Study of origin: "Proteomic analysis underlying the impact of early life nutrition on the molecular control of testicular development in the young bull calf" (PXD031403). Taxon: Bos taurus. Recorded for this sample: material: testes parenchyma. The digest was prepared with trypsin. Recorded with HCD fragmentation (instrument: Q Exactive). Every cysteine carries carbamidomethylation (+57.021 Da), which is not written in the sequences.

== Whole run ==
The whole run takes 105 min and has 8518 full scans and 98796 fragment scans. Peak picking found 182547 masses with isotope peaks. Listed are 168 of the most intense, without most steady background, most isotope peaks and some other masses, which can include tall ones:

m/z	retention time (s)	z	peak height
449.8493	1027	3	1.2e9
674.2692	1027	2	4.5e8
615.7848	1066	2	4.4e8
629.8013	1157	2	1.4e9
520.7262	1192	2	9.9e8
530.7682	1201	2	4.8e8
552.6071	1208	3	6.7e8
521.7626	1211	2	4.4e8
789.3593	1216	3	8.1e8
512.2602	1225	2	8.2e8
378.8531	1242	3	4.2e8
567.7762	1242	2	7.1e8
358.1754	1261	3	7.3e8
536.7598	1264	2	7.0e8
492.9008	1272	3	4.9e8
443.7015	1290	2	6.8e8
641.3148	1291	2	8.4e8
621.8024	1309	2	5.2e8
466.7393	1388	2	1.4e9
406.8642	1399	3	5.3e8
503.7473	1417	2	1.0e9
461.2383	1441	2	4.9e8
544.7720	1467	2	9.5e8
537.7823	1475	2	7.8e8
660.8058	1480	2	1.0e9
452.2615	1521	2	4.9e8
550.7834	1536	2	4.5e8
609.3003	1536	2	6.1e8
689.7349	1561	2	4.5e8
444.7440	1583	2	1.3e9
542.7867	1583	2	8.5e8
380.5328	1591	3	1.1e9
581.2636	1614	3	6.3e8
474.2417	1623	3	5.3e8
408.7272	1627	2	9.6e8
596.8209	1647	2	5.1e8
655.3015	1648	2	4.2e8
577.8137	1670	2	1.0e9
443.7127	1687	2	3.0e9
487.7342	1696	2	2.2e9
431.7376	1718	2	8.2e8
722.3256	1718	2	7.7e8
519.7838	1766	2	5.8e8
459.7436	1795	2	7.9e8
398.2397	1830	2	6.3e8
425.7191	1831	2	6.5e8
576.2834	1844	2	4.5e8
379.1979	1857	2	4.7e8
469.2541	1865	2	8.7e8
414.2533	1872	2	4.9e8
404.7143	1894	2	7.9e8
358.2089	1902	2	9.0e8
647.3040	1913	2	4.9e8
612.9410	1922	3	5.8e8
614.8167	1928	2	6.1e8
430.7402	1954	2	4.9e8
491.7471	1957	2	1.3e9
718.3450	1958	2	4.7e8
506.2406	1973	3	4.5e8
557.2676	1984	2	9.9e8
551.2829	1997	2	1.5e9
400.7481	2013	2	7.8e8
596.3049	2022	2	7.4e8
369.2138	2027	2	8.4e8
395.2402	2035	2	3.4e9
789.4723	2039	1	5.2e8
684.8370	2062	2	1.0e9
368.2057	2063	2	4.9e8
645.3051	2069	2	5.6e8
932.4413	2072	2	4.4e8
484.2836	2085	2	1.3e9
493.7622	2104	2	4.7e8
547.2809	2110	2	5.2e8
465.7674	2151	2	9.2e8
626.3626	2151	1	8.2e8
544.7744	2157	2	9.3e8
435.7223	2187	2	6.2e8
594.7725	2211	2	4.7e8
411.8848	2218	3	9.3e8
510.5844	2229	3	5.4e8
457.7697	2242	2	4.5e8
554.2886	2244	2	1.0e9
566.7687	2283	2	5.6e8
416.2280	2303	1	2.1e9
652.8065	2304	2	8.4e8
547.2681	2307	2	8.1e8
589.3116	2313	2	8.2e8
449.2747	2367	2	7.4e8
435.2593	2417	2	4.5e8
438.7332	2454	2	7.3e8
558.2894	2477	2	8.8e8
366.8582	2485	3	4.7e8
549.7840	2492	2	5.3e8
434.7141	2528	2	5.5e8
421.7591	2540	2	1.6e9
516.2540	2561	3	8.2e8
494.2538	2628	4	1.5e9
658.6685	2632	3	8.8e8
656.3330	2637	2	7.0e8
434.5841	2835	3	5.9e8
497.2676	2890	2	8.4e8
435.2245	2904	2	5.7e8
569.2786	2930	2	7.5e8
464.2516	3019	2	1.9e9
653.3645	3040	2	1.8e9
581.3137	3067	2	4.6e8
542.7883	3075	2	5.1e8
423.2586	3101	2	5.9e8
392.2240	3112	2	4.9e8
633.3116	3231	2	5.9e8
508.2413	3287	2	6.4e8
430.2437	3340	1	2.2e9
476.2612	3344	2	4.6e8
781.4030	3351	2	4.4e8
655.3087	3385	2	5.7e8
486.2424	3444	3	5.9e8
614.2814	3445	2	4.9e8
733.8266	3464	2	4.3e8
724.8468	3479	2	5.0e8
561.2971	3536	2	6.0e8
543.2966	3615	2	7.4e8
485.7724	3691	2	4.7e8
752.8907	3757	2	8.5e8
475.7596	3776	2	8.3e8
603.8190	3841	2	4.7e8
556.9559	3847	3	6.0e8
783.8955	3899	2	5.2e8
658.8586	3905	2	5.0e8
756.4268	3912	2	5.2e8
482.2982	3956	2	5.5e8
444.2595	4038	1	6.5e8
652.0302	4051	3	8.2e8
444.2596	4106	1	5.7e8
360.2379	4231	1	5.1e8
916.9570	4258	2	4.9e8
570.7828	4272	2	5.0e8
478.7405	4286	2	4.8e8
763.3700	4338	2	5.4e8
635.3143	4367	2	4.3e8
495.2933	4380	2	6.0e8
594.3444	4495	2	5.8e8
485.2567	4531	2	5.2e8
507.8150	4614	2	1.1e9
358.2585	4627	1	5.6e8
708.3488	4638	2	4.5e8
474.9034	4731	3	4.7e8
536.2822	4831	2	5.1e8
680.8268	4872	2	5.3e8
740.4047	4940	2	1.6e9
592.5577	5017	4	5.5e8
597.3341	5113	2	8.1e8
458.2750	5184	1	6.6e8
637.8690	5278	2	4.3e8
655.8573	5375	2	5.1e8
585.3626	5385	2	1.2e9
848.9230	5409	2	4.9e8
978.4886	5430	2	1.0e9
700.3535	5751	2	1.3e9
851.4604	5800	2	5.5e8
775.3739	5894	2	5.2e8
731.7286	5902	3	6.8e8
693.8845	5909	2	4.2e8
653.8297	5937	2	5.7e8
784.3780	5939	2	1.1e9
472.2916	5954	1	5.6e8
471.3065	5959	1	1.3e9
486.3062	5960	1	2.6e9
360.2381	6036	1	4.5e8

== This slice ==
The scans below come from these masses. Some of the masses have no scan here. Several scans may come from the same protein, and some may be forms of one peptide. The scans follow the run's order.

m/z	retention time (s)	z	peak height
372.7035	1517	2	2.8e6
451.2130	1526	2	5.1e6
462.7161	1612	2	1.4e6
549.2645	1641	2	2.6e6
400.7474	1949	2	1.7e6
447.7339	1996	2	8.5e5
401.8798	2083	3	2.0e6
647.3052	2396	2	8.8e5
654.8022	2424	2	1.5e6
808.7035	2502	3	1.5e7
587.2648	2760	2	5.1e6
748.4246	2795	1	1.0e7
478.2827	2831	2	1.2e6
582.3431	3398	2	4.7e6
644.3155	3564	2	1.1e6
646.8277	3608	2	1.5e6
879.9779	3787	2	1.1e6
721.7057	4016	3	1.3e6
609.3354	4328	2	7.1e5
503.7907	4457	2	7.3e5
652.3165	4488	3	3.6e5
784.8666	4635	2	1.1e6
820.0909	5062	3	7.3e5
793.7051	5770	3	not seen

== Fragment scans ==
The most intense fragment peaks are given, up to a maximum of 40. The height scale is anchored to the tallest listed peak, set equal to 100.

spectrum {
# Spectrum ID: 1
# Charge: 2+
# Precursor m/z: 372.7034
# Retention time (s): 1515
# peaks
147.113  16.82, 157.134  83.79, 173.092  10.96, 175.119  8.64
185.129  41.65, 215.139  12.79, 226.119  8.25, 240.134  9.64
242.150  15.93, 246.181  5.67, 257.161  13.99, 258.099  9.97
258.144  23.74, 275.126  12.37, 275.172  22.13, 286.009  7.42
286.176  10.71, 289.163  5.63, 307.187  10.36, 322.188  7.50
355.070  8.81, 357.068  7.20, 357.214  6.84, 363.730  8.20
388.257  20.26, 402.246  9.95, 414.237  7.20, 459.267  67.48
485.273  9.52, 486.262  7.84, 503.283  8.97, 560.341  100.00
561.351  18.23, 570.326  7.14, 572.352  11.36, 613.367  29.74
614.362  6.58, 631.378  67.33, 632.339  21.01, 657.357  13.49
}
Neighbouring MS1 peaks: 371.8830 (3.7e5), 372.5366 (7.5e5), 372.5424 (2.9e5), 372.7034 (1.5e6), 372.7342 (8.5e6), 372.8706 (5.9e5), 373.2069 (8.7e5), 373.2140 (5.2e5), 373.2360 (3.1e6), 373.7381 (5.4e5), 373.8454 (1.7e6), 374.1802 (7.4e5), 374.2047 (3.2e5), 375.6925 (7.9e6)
Identified fragments: y(1) = 175.119; a(3) = 258.144; y(2) = 289.163; y(3) = 402.246; y(4) = 459.267; y(5) = 572.352
Sequence: GDIGINR
Reliability: firm
Source protein: Myelin expression factor 2 (MYEF2, A0A3Q1LY89)

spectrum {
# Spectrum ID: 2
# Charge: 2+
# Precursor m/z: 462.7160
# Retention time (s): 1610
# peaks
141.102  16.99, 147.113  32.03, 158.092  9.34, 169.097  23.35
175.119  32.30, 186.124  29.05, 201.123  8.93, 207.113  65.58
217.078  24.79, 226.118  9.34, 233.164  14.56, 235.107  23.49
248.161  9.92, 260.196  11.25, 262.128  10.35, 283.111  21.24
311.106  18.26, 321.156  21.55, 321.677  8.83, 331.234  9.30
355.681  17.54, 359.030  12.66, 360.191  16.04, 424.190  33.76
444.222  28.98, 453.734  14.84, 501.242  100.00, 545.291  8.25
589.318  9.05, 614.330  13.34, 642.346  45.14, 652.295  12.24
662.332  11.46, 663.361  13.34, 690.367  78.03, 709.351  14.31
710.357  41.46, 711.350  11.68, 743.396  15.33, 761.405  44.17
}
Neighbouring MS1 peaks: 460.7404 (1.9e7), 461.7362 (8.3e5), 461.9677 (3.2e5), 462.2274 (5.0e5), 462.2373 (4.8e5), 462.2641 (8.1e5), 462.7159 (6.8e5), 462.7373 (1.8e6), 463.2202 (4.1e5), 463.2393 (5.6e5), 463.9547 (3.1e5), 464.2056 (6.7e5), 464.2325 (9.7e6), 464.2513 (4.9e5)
Identified fragments: y(1)-NH3 = 158.092; y(1) = 175.119; a(2) = 283.111; b(2) = 311.106; b(3)-CH4SO = 360.191; b(3) = 424.190; y(5) = 501.242; y(6) = 614.330
Sequence: M[Oxidation]YIPGGDR
Reliability: good
Source protein: Testin (TES, Q2YDE9)
Probable second peptide in the scan: YATEEALK, charge 2, m/z 462.74; its peaks: y(1) = 147.113; b(2) = 235.107; y(2) = 260.196; y(3) = 331.234; y(5) = 589.318; y(6) = 690.367; y(7) = 761.405

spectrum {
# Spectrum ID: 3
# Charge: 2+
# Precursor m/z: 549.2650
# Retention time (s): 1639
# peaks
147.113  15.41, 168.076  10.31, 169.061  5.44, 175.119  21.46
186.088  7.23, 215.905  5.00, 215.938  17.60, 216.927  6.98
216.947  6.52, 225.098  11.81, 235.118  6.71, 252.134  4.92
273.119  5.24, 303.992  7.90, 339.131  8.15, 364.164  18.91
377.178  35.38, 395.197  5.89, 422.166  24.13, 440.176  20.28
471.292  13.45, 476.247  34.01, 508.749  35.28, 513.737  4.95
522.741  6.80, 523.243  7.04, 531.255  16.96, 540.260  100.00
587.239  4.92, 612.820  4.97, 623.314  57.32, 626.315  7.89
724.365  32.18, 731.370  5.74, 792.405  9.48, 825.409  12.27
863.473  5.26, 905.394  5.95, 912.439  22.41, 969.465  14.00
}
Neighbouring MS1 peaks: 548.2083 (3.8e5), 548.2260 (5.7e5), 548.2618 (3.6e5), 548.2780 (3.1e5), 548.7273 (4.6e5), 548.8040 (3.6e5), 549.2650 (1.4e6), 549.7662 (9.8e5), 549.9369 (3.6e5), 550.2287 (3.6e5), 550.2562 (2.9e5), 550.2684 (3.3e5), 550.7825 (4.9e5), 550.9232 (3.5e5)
Identified fragments: b(2)-H2O = 168.076; b(2)-NH3 = 169.061; y(1) = 175.119; b(2) = 186.088; b(3) = 273.119; y(3) = 377.178; y(4) = 476.247; prec-H2O++ = 540.260; y(5) = 623.314; y(6) = 724.365; y(7) = 825.409; b(9)-H2O = 905.394; y(8) = 912.439; y(9) = 969.465
Sequence: QGSTTFVSDR
Reliability: firm
Source protein: Versican core protein (VCAN, P81282)

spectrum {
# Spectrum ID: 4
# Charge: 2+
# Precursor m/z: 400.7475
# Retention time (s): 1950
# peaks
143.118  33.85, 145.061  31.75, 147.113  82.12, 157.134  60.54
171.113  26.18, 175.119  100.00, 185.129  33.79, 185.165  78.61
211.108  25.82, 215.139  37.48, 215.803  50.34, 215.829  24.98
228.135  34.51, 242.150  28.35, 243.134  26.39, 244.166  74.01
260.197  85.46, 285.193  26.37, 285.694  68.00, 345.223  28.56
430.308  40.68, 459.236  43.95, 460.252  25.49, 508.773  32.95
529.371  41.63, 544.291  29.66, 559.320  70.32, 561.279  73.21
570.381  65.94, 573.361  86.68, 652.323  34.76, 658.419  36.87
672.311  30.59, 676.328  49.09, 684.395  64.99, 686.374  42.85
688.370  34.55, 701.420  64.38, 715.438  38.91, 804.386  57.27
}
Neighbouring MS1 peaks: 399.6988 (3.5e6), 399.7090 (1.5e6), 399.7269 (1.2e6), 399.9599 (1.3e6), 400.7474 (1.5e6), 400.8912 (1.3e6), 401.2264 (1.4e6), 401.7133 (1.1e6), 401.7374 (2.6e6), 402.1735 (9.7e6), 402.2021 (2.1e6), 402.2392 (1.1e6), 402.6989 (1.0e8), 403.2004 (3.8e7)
Identified fragments: y(1) = 147.113; b(2)-NH3 = 211.108; b(2) = 228.135; y(2) = 260.197; y(5) = 573.361; y(6)-NH3 = 684.395; y(6) = 701.420
Sequence: VQEAILK
Reliability: good
Other contenders: NLVDVLK (speculative)
Source protein: Zinc finger and BTB domain-containing protein 14 (ZBTB14, F1MB88)

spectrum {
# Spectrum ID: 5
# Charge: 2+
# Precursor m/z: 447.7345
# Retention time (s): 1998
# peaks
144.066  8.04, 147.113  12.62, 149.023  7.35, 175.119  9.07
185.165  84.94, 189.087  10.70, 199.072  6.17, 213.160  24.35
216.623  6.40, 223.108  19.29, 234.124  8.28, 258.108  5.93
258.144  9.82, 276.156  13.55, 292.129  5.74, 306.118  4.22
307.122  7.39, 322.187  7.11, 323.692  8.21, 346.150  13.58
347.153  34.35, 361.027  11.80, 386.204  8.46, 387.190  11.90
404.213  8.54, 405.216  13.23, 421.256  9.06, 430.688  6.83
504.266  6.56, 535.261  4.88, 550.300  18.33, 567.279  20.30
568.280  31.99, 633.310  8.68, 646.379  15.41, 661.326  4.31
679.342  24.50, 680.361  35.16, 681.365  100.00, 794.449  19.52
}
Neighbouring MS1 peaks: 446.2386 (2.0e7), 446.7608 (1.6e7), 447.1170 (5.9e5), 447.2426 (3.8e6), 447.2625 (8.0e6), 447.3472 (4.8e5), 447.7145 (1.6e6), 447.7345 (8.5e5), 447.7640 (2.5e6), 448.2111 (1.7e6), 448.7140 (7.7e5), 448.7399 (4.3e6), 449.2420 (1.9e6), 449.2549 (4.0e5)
Identified fragments: y(1) = 147.113; y(6)-NH3++ = 322.187
Sequence: M[Oxidation]SGLTELK
Reliability: tentative
Other contenders: SMSTVIEK (speculative)
Source protein: Interferon induced protein 44 (IFI44, A0A3Q1M1V5), if the peptide is right

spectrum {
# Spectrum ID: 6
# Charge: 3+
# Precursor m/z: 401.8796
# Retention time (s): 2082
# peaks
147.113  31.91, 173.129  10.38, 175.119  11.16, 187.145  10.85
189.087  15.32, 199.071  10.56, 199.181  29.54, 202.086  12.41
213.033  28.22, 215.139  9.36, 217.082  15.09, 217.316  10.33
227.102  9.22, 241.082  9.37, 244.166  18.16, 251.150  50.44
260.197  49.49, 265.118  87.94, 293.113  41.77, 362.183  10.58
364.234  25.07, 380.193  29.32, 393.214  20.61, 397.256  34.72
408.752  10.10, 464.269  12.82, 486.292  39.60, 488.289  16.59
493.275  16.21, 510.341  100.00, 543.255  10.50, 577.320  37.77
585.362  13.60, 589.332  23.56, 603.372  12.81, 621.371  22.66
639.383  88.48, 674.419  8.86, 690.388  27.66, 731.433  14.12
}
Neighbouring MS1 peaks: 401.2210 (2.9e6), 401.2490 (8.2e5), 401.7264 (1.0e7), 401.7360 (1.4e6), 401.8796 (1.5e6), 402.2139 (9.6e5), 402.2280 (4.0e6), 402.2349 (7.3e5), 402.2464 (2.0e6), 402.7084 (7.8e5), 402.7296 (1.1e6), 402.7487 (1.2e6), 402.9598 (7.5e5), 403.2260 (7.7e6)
Identified fragments: y(1) = 147.113; b(2)-H2O = 241.082; y(2) = 244.166; y(7)++ = 408.752; y(8)-H2O++ = 464.269; y(4) = 488.289
Sequence: EEESIKPFPK
Reliability: good
Source protein: Versican core protein (VCAN, P81282)

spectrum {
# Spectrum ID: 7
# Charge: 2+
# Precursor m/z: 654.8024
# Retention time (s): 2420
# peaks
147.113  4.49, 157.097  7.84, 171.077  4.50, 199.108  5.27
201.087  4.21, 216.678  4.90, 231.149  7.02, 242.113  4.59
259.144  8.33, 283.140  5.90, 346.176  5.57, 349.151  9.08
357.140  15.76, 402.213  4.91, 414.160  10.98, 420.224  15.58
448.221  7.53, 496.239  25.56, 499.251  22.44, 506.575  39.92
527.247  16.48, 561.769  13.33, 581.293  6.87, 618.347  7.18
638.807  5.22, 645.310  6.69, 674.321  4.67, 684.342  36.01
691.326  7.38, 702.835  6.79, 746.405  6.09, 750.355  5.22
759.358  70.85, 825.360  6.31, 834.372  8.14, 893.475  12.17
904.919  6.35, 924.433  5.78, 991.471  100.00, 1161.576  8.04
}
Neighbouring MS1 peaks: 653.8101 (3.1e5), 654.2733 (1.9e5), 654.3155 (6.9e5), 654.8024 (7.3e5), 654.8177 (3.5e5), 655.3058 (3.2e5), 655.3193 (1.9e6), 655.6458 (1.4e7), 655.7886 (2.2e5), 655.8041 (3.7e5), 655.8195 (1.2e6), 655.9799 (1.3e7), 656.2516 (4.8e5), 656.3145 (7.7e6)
Identified fragments: y(1) = 147.113; y(10)++ = 561.769; y(7) = 825.360; y(8) = 924.433
Sequence: ADPTVESEDAFK
Reliability: good
Source protein: Mortality factor 4-like protein 2 (MORF4L2, A6H7C1)

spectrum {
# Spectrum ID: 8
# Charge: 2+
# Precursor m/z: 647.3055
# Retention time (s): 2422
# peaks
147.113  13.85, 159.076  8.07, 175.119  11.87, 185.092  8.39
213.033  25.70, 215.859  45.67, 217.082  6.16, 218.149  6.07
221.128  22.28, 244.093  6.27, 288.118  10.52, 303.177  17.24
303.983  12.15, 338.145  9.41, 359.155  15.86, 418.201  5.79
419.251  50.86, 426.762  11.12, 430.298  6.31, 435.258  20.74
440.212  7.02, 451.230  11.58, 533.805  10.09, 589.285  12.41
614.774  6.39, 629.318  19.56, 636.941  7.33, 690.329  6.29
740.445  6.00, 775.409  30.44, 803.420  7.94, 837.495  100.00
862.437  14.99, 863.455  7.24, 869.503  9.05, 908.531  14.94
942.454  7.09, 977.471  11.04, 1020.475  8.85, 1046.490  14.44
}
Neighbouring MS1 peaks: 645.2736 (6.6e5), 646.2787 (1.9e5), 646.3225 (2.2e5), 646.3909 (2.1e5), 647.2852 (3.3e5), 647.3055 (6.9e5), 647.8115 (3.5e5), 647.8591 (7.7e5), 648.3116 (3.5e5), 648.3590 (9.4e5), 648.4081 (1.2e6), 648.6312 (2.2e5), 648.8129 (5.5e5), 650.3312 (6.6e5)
Identified fragments: b(2) = 159.076; y(1) = 175.119; y(2) = 303.177; y(3) = 418.201; y(6) = 775.409; y(7) = 862.437; y(8) = 977.471
Sequence: ASGTDSPFIDQR
Reliability: firm
Source protein: Versican core protein (VCAN, P81282)

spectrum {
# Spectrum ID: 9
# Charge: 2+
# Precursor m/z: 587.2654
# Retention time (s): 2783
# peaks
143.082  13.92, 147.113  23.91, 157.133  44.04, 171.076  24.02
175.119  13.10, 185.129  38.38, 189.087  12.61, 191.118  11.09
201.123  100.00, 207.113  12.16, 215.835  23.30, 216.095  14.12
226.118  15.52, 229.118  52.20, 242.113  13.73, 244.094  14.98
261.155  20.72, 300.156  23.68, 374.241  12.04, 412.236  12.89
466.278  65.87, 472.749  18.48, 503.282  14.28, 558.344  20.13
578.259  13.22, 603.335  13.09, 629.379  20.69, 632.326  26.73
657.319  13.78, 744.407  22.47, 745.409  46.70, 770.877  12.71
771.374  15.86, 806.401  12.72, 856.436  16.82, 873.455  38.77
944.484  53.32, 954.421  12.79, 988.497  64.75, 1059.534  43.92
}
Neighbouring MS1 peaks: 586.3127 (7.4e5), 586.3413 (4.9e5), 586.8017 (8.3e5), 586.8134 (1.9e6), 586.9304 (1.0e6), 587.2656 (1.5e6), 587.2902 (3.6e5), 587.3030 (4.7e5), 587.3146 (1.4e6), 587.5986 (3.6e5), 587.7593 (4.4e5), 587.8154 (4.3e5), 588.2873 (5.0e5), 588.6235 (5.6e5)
Identified fragments: y(1) = 147.113; a(2) = 189.087; prec-H2O++ = 578.259; y(5) = 657.319
Sequence: ESHYFSFEK
Reliability: good
Source protein: DNA repair protein XRCC4 (XRCC4, A0AAA9T4X6)
Probable second peptide in the scan: DLAEDAPWKK, charge 2, m/z 586.80; its peaks: b(2) = 229.118; b(3) = 300.156; y(4) = 558.344; y(5) = 629.379; y(6) = 744.407; y(8) = 944.484

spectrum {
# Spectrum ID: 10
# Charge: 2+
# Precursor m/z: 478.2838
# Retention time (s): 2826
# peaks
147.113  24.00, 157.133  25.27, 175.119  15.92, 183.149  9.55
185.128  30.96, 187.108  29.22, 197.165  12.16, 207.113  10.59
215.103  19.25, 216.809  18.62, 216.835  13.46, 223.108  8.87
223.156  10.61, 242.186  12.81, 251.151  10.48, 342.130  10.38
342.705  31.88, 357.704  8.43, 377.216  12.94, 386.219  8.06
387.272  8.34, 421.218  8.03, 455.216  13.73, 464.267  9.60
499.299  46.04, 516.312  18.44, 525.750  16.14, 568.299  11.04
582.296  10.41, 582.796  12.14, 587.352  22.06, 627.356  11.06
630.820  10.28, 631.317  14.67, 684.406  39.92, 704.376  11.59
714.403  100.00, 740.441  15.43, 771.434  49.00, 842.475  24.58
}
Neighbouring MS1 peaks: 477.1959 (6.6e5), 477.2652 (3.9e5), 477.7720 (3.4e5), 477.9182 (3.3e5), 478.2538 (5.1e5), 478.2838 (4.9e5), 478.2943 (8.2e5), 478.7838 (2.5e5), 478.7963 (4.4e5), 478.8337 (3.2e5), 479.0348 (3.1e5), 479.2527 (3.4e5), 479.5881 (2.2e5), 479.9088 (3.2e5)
Identified fragments: a(2) = 157.133; y(1) = 175.119; b(2) = 185.128; y(6)++ = 342.705; y(7)-H2O++ = 377.216; y(7)++ = 386.219; y(3) = 387.272; y(4) = 516.312; y(5) = 587.352; y(6) = 684.406; y(7) = 771.434; y(8) = 842.475
Sequence: IASPAEVIR
Reliability: firm
Source protein: DNA repair protein XRCC4 (XRCC4, A0AAA9T4X6)

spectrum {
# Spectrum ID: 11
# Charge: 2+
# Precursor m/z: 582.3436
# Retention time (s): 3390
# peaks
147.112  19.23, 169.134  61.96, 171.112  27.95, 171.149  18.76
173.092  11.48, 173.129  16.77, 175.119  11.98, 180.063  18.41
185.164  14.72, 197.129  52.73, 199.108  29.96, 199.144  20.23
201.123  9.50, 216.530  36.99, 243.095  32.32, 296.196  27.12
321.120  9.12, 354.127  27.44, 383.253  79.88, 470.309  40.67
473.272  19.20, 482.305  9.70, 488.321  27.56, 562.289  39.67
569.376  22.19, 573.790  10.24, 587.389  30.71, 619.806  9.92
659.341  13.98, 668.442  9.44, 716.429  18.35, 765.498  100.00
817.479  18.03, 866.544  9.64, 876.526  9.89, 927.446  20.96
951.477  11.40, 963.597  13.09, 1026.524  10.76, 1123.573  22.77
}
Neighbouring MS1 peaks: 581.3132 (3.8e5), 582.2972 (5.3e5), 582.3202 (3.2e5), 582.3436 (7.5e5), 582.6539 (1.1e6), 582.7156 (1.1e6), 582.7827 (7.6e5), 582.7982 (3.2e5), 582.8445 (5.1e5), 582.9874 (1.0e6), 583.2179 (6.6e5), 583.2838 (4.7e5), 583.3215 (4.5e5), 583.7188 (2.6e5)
Identified fragments: a(2) = 173.092; y(1) = 175.119; PVV internal = 296.196; y(7)++ = 383.253; y(4) = 470.309; y(9)++ = 482.305; y(5) = 569.376; y(6) = 668.442; y(7) = 765.498; y(8) = 866.544; y(9) = 963.597
Sequence: EAPTPVVPVVR
Reliability: firm
Source protein: Ubiquitin carboxyl-terminal hydrolase 39 (USP39, A6QQX8)

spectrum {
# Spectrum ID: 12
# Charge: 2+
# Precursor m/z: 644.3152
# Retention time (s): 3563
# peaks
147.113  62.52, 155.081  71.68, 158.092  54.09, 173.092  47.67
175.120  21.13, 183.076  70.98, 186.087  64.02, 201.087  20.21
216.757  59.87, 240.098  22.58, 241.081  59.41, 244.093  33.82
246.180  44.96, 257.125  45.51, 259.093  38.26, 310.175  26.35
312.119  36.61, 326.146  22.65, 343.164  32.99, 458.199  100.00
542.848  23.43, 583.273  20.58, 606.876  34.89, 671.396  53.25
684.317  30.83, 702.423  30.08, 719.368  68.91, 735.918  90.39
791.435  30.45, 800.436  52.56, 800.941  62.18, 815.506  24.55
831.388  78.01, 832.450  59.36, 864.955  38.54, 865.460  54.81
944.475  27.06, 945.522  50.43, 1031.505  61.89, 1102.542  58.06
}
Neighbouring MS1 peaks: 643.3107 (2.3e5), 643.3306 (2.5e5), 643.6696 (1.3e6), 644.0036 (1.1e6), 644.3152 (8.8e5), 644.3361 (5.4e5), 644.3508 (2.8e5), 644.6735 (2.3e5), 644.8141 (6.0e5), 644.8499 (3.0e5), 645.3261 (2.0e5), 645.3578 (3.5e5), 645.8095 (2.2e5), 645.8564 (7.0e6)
Identified fragments: y(1) = 147.113; a(2) = 158.092; b(2) = 186.087; b(3)-NH3 = 240.098; b(3) = 257.125; y(2) = 310.175; b(4)-H2O = 326.146; y(5) = 583.273; y(6) = 684.317; y(7) = 831.388; y(8) = 944.475; y(9) = 1031.505; y(10) = 1102.542
Sequence: NAASLFTASDYK
Reliability: firm
Source protein: Mortality factor 4-like protein 2 (MORF4L2, A6H7C1)

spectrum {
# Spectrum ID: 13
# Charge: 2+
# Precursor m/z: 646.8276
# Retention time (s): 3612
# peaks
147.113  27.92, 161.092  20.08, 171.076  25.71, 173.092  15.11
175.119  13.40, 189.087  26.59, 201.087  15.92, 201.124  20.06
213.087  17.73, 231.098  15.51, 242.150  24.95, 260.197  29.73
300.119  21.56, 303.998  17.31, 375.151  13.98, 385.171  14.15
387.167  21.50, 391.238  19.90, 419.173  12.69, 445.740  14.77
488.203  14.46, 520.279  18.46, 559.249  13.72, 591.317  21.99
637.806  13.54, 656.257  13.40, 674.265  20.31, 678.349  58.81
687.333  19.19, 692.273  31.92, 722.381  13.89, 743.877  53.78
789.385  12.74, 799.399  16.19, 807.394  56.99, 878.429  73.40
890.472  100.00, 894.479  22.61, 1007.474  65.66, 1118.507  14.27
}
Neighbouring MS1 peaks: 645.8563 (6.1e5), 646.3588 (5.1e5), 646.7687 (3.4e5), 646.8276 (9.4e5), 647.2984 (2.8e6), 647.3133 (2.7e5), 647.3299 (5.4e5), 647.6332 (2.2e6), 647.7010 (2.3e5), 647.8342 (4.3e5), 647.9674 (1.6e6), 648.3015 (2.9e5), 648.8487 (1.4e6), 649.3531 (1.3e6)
Identified fragments: y(1) = 175.119; b(2)-H2O = 213.087; b(2) = 231.098; b(4)-H2O = 385.171; y(8)++ = 445.740; y(6) = 722.381; y(8) = 890.472
Sequence: ETATPATDFLAR
Reliability: good
Source protein: Versican core protein (VCAN, P81282)
Probable second peptide in the scan: STETSADLQEAESAEMLK, charge 3, m/z 647.30; its peaks: y(1) = 147.113; b(2) = 189.087; y(2) = 260.197; y(3) = 391.238; y(4) = 520.279; y(5) = 591.317; y(6) = 678.349; b(7) = 692.273; y(7) = 807.394; y(8) = 878.429; y(9) = 1007.474

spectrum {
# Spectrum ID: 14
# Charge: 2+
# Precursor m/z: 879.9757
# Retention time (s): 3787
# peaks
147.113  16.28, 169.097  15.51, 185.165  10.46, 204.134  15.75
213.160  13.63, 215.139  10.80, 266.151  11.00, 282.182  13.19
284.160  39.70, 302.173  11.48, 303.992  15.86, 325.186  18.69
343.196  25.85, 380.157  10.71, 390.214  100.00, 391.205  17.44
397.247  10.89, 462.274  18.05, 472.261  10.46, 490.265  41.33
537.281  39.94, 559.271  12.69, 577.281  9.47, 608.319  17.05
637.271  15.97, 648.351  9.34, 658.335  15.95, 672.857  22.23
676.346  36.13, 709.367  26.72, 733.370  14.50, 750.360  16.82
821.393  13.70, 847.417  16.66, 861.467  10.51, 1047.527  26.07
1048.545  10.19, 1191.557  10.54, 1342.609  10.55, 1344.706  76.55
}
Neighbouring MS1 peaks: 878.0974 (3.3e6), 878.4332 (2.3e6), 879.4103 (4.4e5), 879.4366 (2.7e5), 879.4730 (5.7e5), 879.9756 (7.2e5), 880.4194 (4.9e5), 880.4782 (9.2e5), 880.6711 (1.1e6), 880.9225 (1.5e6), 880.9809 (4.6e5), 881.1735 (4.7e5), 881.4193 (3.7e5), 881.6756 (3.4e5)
Identified fragments: y(1) = 147.113; b(2) = 215.139; b(3)-H2O = 284.160; b(3) = 302.173; y(3)-H2O = 343.196; b(4)-H2O = 397.247; y(12)++ = 672.857; y(7) = 847.417; y(9) = 1047.527; y(12) = 1344.706
Sequence: ITSLPTVTVTQEQVDK
Reliability: good
Source protein: E3 ubiquitin-protein ligase RNF115 (RNF115, Q1RMK0)
Probable second peptide in the scan: NNPAIVIIGNNGQIHYDHQNDGANQALSSCQR, charge 4, m/z 880.42; its peaks: y(5) = 637.271; y(6) = 750.360; y(7) = 821.393; y(11) = 1191.557

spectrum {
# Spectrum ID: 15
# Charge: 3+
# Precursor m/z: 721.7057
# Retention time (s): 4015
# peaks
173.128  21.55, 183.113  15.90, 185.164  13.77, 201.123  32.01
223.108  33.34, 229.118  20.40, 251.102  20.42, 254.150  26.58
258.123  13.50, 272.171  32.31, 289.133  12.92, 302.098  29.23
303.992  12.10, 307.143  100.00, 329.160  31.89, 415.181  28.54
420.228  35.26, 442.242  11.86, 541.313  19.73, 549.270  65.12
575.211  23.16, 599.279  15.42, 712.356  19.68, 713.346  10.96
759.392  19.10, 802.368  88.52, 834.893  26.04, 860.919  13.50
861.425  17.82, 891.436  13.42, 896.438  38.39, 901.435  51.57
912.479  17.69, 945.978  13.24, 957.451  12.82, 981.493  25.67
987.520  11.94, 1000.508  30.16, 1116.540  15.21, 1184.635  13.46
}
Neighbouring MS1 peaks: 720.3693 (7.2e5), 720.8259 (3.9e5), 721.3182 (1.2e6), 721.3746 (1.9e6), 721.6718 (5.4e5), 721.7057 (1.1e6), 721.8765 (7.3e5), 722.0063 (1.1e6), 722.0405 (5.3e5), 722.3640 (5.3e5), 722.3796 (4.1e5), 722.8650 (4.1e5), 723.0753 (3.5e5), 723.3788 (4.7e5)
Identified fragments: no assignments
Sequence: not identified

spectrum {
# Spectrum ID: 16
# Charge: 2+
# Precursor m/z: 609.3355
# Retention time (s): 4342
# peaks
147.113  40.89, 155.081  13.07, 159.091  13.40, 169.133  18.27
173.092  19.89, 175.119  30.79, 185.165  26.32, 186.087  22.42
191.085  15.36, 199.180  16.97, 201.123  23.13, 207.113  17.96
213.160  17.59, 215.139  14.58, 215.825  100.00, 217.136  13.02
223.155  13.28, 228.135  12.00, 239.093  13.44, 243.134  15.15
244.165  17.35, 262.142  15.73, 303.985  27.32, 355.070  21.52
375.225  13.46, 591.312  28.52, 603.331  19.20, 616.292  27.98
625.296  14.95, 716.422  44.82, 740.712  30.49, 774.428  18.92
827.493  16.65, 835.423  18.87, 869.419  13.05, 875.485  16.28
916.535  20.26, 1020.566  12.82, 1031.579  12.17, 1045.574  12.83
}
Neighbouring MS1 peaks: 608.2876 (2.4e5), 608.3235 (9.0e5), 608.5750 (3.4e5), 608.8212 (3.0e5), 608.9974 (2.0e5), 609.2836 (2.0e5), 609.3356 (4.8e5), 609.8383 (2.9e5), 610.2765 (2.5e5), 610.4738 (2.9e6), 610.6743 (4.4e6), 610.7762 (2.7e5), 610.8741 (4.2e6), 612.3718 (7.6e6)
Identified fragments: y(1) = 147.113; b(2)-H2O = 155.081; b(2) = 173.092; y(2) = 262.142; y(3) = 375.225; y(5) = 603.331; y(6) = 716.422; y(8) = 916.535; y(9) = 1045.574
Sequence: ATESIIIDLDK
Reliability: firm
Source protein: Versican core protein (VCAN, P81282)

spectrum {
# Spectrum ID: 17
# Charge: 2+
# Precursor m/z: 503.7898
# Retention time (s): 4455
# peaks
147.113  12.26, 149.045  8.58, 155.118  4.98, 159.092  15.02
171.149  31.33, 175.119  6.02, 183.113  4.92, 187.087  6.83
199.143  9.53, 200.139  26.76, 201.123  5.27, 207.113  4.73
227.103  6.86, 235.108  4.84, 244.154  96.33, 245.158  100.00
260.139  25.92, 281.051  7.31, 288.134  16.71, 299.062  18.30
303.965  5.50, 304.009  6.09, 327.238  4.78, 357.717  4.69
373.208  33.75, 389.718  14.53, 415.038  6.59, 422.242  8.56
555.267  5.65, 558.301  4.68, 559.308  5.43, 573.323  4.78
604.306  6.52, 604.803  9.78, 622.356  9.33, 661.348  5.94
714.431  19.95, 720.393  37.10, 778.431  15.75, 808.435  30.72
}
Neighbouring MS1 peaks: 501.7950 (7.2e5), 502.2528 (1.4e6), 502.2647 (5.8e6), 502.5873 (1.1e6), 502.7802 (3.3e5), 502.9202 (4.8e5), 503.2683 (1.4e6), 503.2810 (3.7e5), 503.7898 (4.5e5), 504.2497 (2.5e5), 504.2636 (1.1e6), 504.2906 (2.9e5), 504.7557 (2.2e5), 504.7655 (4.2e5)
Identified fragments: y(1) = 147.113; immonium W = 159.092; a(2) = 171.149; b(2) = 199.143; y(3) = 422.242; y(5) = 622.356; y(6) = 808.435
Sequence: VVWTVFQK
Reliability: tentative
Source protein: Carbonic anhydrase 4 (CA4, Q95323), if the peptide is right

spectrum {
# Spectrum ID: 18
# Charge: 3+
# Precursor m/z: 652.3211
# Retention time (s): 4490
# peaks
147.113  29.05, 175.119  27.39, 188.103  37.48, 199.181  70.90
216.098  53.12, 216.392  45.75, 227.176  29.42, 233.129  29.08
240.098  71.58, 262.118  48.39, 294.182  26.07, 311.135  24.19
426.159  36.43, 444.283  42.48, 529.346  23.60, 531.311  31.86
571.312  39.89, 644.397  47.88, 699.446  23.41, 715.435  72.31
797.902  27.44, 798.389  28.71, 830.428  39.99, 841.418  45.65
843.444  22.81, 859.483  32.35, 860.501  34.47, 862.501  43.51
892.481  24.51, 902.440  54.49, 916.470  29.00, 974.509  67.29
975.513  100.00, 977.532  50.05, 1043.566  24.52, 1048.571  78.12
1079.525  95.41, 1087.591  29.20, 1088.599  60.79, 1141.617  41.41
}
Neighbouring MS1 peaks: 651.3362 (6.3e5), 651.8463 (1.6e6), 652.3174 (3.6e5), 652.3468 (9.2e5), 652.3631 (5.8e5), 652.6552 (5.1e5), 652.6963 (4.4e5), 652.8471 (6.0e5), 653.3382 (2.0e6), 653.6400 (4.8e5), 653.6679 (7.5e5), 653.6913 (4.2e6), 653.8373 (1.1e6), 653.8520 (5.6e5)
Identified fragments: no assignments
Sequence: unassigned
A peptide near this m/z would explain some peaks: NTLDCGLQILR, charge 2, m/z 651.85; its peaks: y(1) = 175.119; b(2) = 216.098; y(4) = 529.346; y(6) = 699.446; y(7) = 859.483; y(8) = 974.509; y(9) = 1087.591

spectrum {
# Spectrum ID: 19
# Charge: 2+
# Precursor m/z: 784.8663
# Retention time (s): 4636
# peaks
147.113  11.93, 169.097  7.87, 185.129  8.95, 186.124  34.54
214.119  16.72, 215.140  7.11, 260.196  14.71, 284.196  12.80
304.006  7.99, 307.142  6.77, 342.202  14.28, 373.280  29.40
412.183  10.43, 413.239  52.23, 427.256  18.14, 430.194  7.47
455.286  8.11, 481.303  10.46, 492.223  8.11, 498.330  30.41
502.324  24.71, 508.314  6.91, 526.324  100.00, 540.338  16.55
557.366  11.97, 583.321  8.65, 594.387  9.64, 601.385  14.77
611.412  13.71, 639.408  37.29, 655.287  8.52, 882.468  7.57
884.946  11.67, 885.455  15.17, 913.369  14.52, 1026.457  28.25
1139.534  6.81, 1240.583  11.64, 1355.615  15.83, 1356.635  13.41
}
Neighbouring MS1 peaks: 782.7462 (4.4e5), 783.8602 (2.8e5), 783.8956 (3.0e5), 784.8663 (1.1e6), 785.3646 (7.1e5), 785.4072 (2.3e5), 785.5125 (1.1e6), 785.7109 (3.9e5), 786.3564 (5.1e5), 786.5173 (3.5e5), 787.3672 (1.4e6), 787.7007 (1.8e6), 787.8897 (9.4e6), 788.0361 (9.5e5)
Identified fragments: y(1) = 147.113; a(2) = 186.124; b(2) = 214.119; y(2) = 307.142; b(4)-H2O = 412.183; b(4) = 430.194; y(4) = 492.223; y(5) = 655.287; y(7) = 913.369; y(8) = 1026.457; y(9) = 1139.534; y(10) = 1240.583; y(11) = 1355.615
Sequence: NVDTILEEYANCK
Reliability: firm
Source protein: Mortality factor 4-like protein 2 (MORF4L2, A6H7C1)

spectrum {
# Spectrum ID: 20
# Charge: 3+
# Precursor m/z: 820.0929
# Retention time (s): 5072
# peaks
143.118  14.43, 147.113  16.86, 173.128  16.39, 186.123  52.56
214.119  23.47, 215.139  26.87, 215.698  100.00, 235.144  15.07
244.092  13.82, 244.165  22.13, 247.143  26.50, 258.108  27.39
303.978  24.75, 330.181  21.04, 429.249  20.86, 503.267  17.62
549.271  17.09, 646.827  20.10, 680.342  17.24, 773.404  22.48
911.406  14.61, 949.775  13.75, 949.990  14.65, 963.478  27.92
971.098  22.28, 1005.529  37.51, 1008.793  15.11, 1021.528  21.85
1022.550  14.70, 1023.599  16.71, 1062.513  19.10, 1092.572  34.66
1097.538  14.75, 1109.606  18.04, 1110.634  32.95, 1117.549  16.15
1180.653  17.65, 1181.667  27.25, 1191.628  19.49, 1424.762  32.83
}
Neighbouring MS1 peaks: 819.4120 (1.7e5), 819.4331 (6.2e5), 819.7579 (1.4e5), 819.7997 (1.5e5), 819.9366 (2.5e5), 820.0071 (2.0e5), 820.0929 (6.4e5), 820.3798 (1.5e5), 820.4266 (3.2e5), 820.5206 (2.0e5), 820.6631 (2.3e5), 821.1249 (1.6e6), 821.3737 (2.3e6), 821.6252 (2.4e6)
Identified fragments: y(1) = 147.113; a(2) = 215.139; y(9)++ = 503.267; b(10)++ = 549.271; y(9) = 1005.529; b(10) = 1097.538
Sequence: EIPADVKPSCLELPYTAPLESK as its M+1 isotope
Reliability: tentative
Source protein: Transmembrane protein 131 (TMEM131, A0AAA9SAB7), if the peptide is right

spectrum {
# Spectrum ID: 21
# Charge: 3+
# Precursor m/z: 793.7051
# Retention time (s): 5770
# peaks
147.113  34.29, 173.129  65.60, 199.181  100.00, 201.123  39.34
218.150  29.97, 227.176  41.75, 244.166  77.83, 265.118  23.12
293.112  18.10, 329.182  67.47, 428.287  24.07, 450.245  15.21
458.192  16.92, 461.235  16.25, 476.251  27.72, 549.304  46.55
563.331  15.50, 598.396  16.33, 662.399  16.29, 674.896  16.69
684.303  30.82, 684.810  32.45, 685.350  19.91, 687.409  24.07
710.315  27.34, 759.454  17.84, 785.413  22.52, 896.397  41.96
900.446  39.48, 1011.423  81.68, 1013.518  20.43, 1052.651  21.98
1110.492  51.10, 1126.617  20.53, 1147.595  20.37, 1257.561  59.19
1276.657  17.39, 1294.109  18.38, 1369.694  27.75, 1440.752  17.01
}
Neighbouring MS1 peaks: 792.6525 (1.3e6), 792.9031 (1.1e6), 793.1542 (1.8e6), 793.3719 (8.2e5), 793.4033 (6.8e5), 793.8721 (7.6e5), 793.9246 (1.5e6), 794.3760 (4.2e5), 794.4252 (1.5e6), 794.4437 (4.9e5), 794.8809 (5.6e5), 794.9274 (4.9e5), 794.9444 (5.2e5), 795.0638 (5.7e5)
Identified fragments: y(1) = 147.113; y(4) = 428.287; y(6) = 598.396
Sequence: QDMEQAMTPSEM[Oxidation]ANSLGLPALK as its M+1 isotope
Reliability: speculative
Other contenders: QDMEQAM[Oxidation]TPSEMANSLGLPALK as its M+1 isotope (speculative); QDM[Oxidation]EQAMTPSEMANSLGLPALK as its M+1 isotope (speculative)
Source protein: ADP-ribosylation factor-like protein 1 (ARL1, Q2YDM1), if the peptide is right

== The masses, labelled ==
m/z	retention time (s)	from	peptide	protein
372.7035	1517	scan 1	GDIGINR	MYEF2
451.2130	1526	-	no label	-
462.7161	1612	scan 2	M[Oxidation]YIPGGDR	TES
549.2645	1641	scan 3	QGSTTFVSDR	VCAN
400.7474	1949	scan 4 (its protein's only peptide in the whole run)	VQEAILK	ZBTB14 (rests on one peptide)
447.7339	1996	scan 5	M[Oxidation]SGLTELK (uncertain)	IFI44, if the peptide is right
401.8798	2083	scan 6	EEESIKPFPK	VCAN
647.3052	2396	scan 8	ASGTDSPFIDQR	VCAN
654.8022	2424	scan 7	ADPTVESEDAFK	MORF4L2
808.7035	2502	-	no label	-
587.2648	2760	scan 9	ESHYFSFEK	XRCC4
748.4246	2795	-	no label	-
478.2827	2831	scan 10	IASPAEVIR	XRCC4
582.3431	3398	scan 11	EAPTPVVPVVR	USP39
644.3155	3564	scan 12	NAASLFTASDYK	MORF4L2
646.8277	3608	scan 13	ETATPATDFLAR	VCAN
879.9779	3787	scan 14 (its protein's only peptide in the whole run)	ITSLPTVTVTQEQVDK	RNF115 (rests on one peptide)
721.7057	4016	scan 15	no label	-
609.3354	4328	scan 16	ATESIIIDLDK	VCAN
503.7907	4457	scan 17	VVWTVFQK (uncertain)	CA4, if the peptide is right
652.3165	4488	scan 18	no label	-
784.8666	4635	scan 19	NVDTILEEYANCK	MORF4L2
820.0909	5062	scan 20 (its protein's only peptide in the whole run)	EIPADVKPSCLELPYTAPLESK as its M+1 isotope (only a guess)	TMEM131, if the peptide is right (rests on one peptide)
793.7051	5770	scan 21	QDMEQAMTPSEM[Oxidation]ANSLGLPALK as its M+1 isotope (only a guess)	ARL1, if the peptide is right

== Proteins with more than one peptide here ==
- Scans 3, 6, 8, 13 and 16: 5 peptides of Versican core protein (VCAN, P81282). These scans cover residues 2026-2037, 2222-2231, 2389-2400, 2450-2459 and 2538-2548 of its 3381 residues.
- Scans 7, 12 and 19: 3 peptides of Mortality factor 4-like protein 2 (MORF4L2, A6H7C1). These scans cover residues 104-115, 153-165 and 265-276 of its 287 residues.
- Scans 9 and 10: 2 peptides of DNA repair protein XRCC4 (XRCC4, A0AAA9T4X6). These scans cover residues 91-99 and 116-124 of its 404 residues.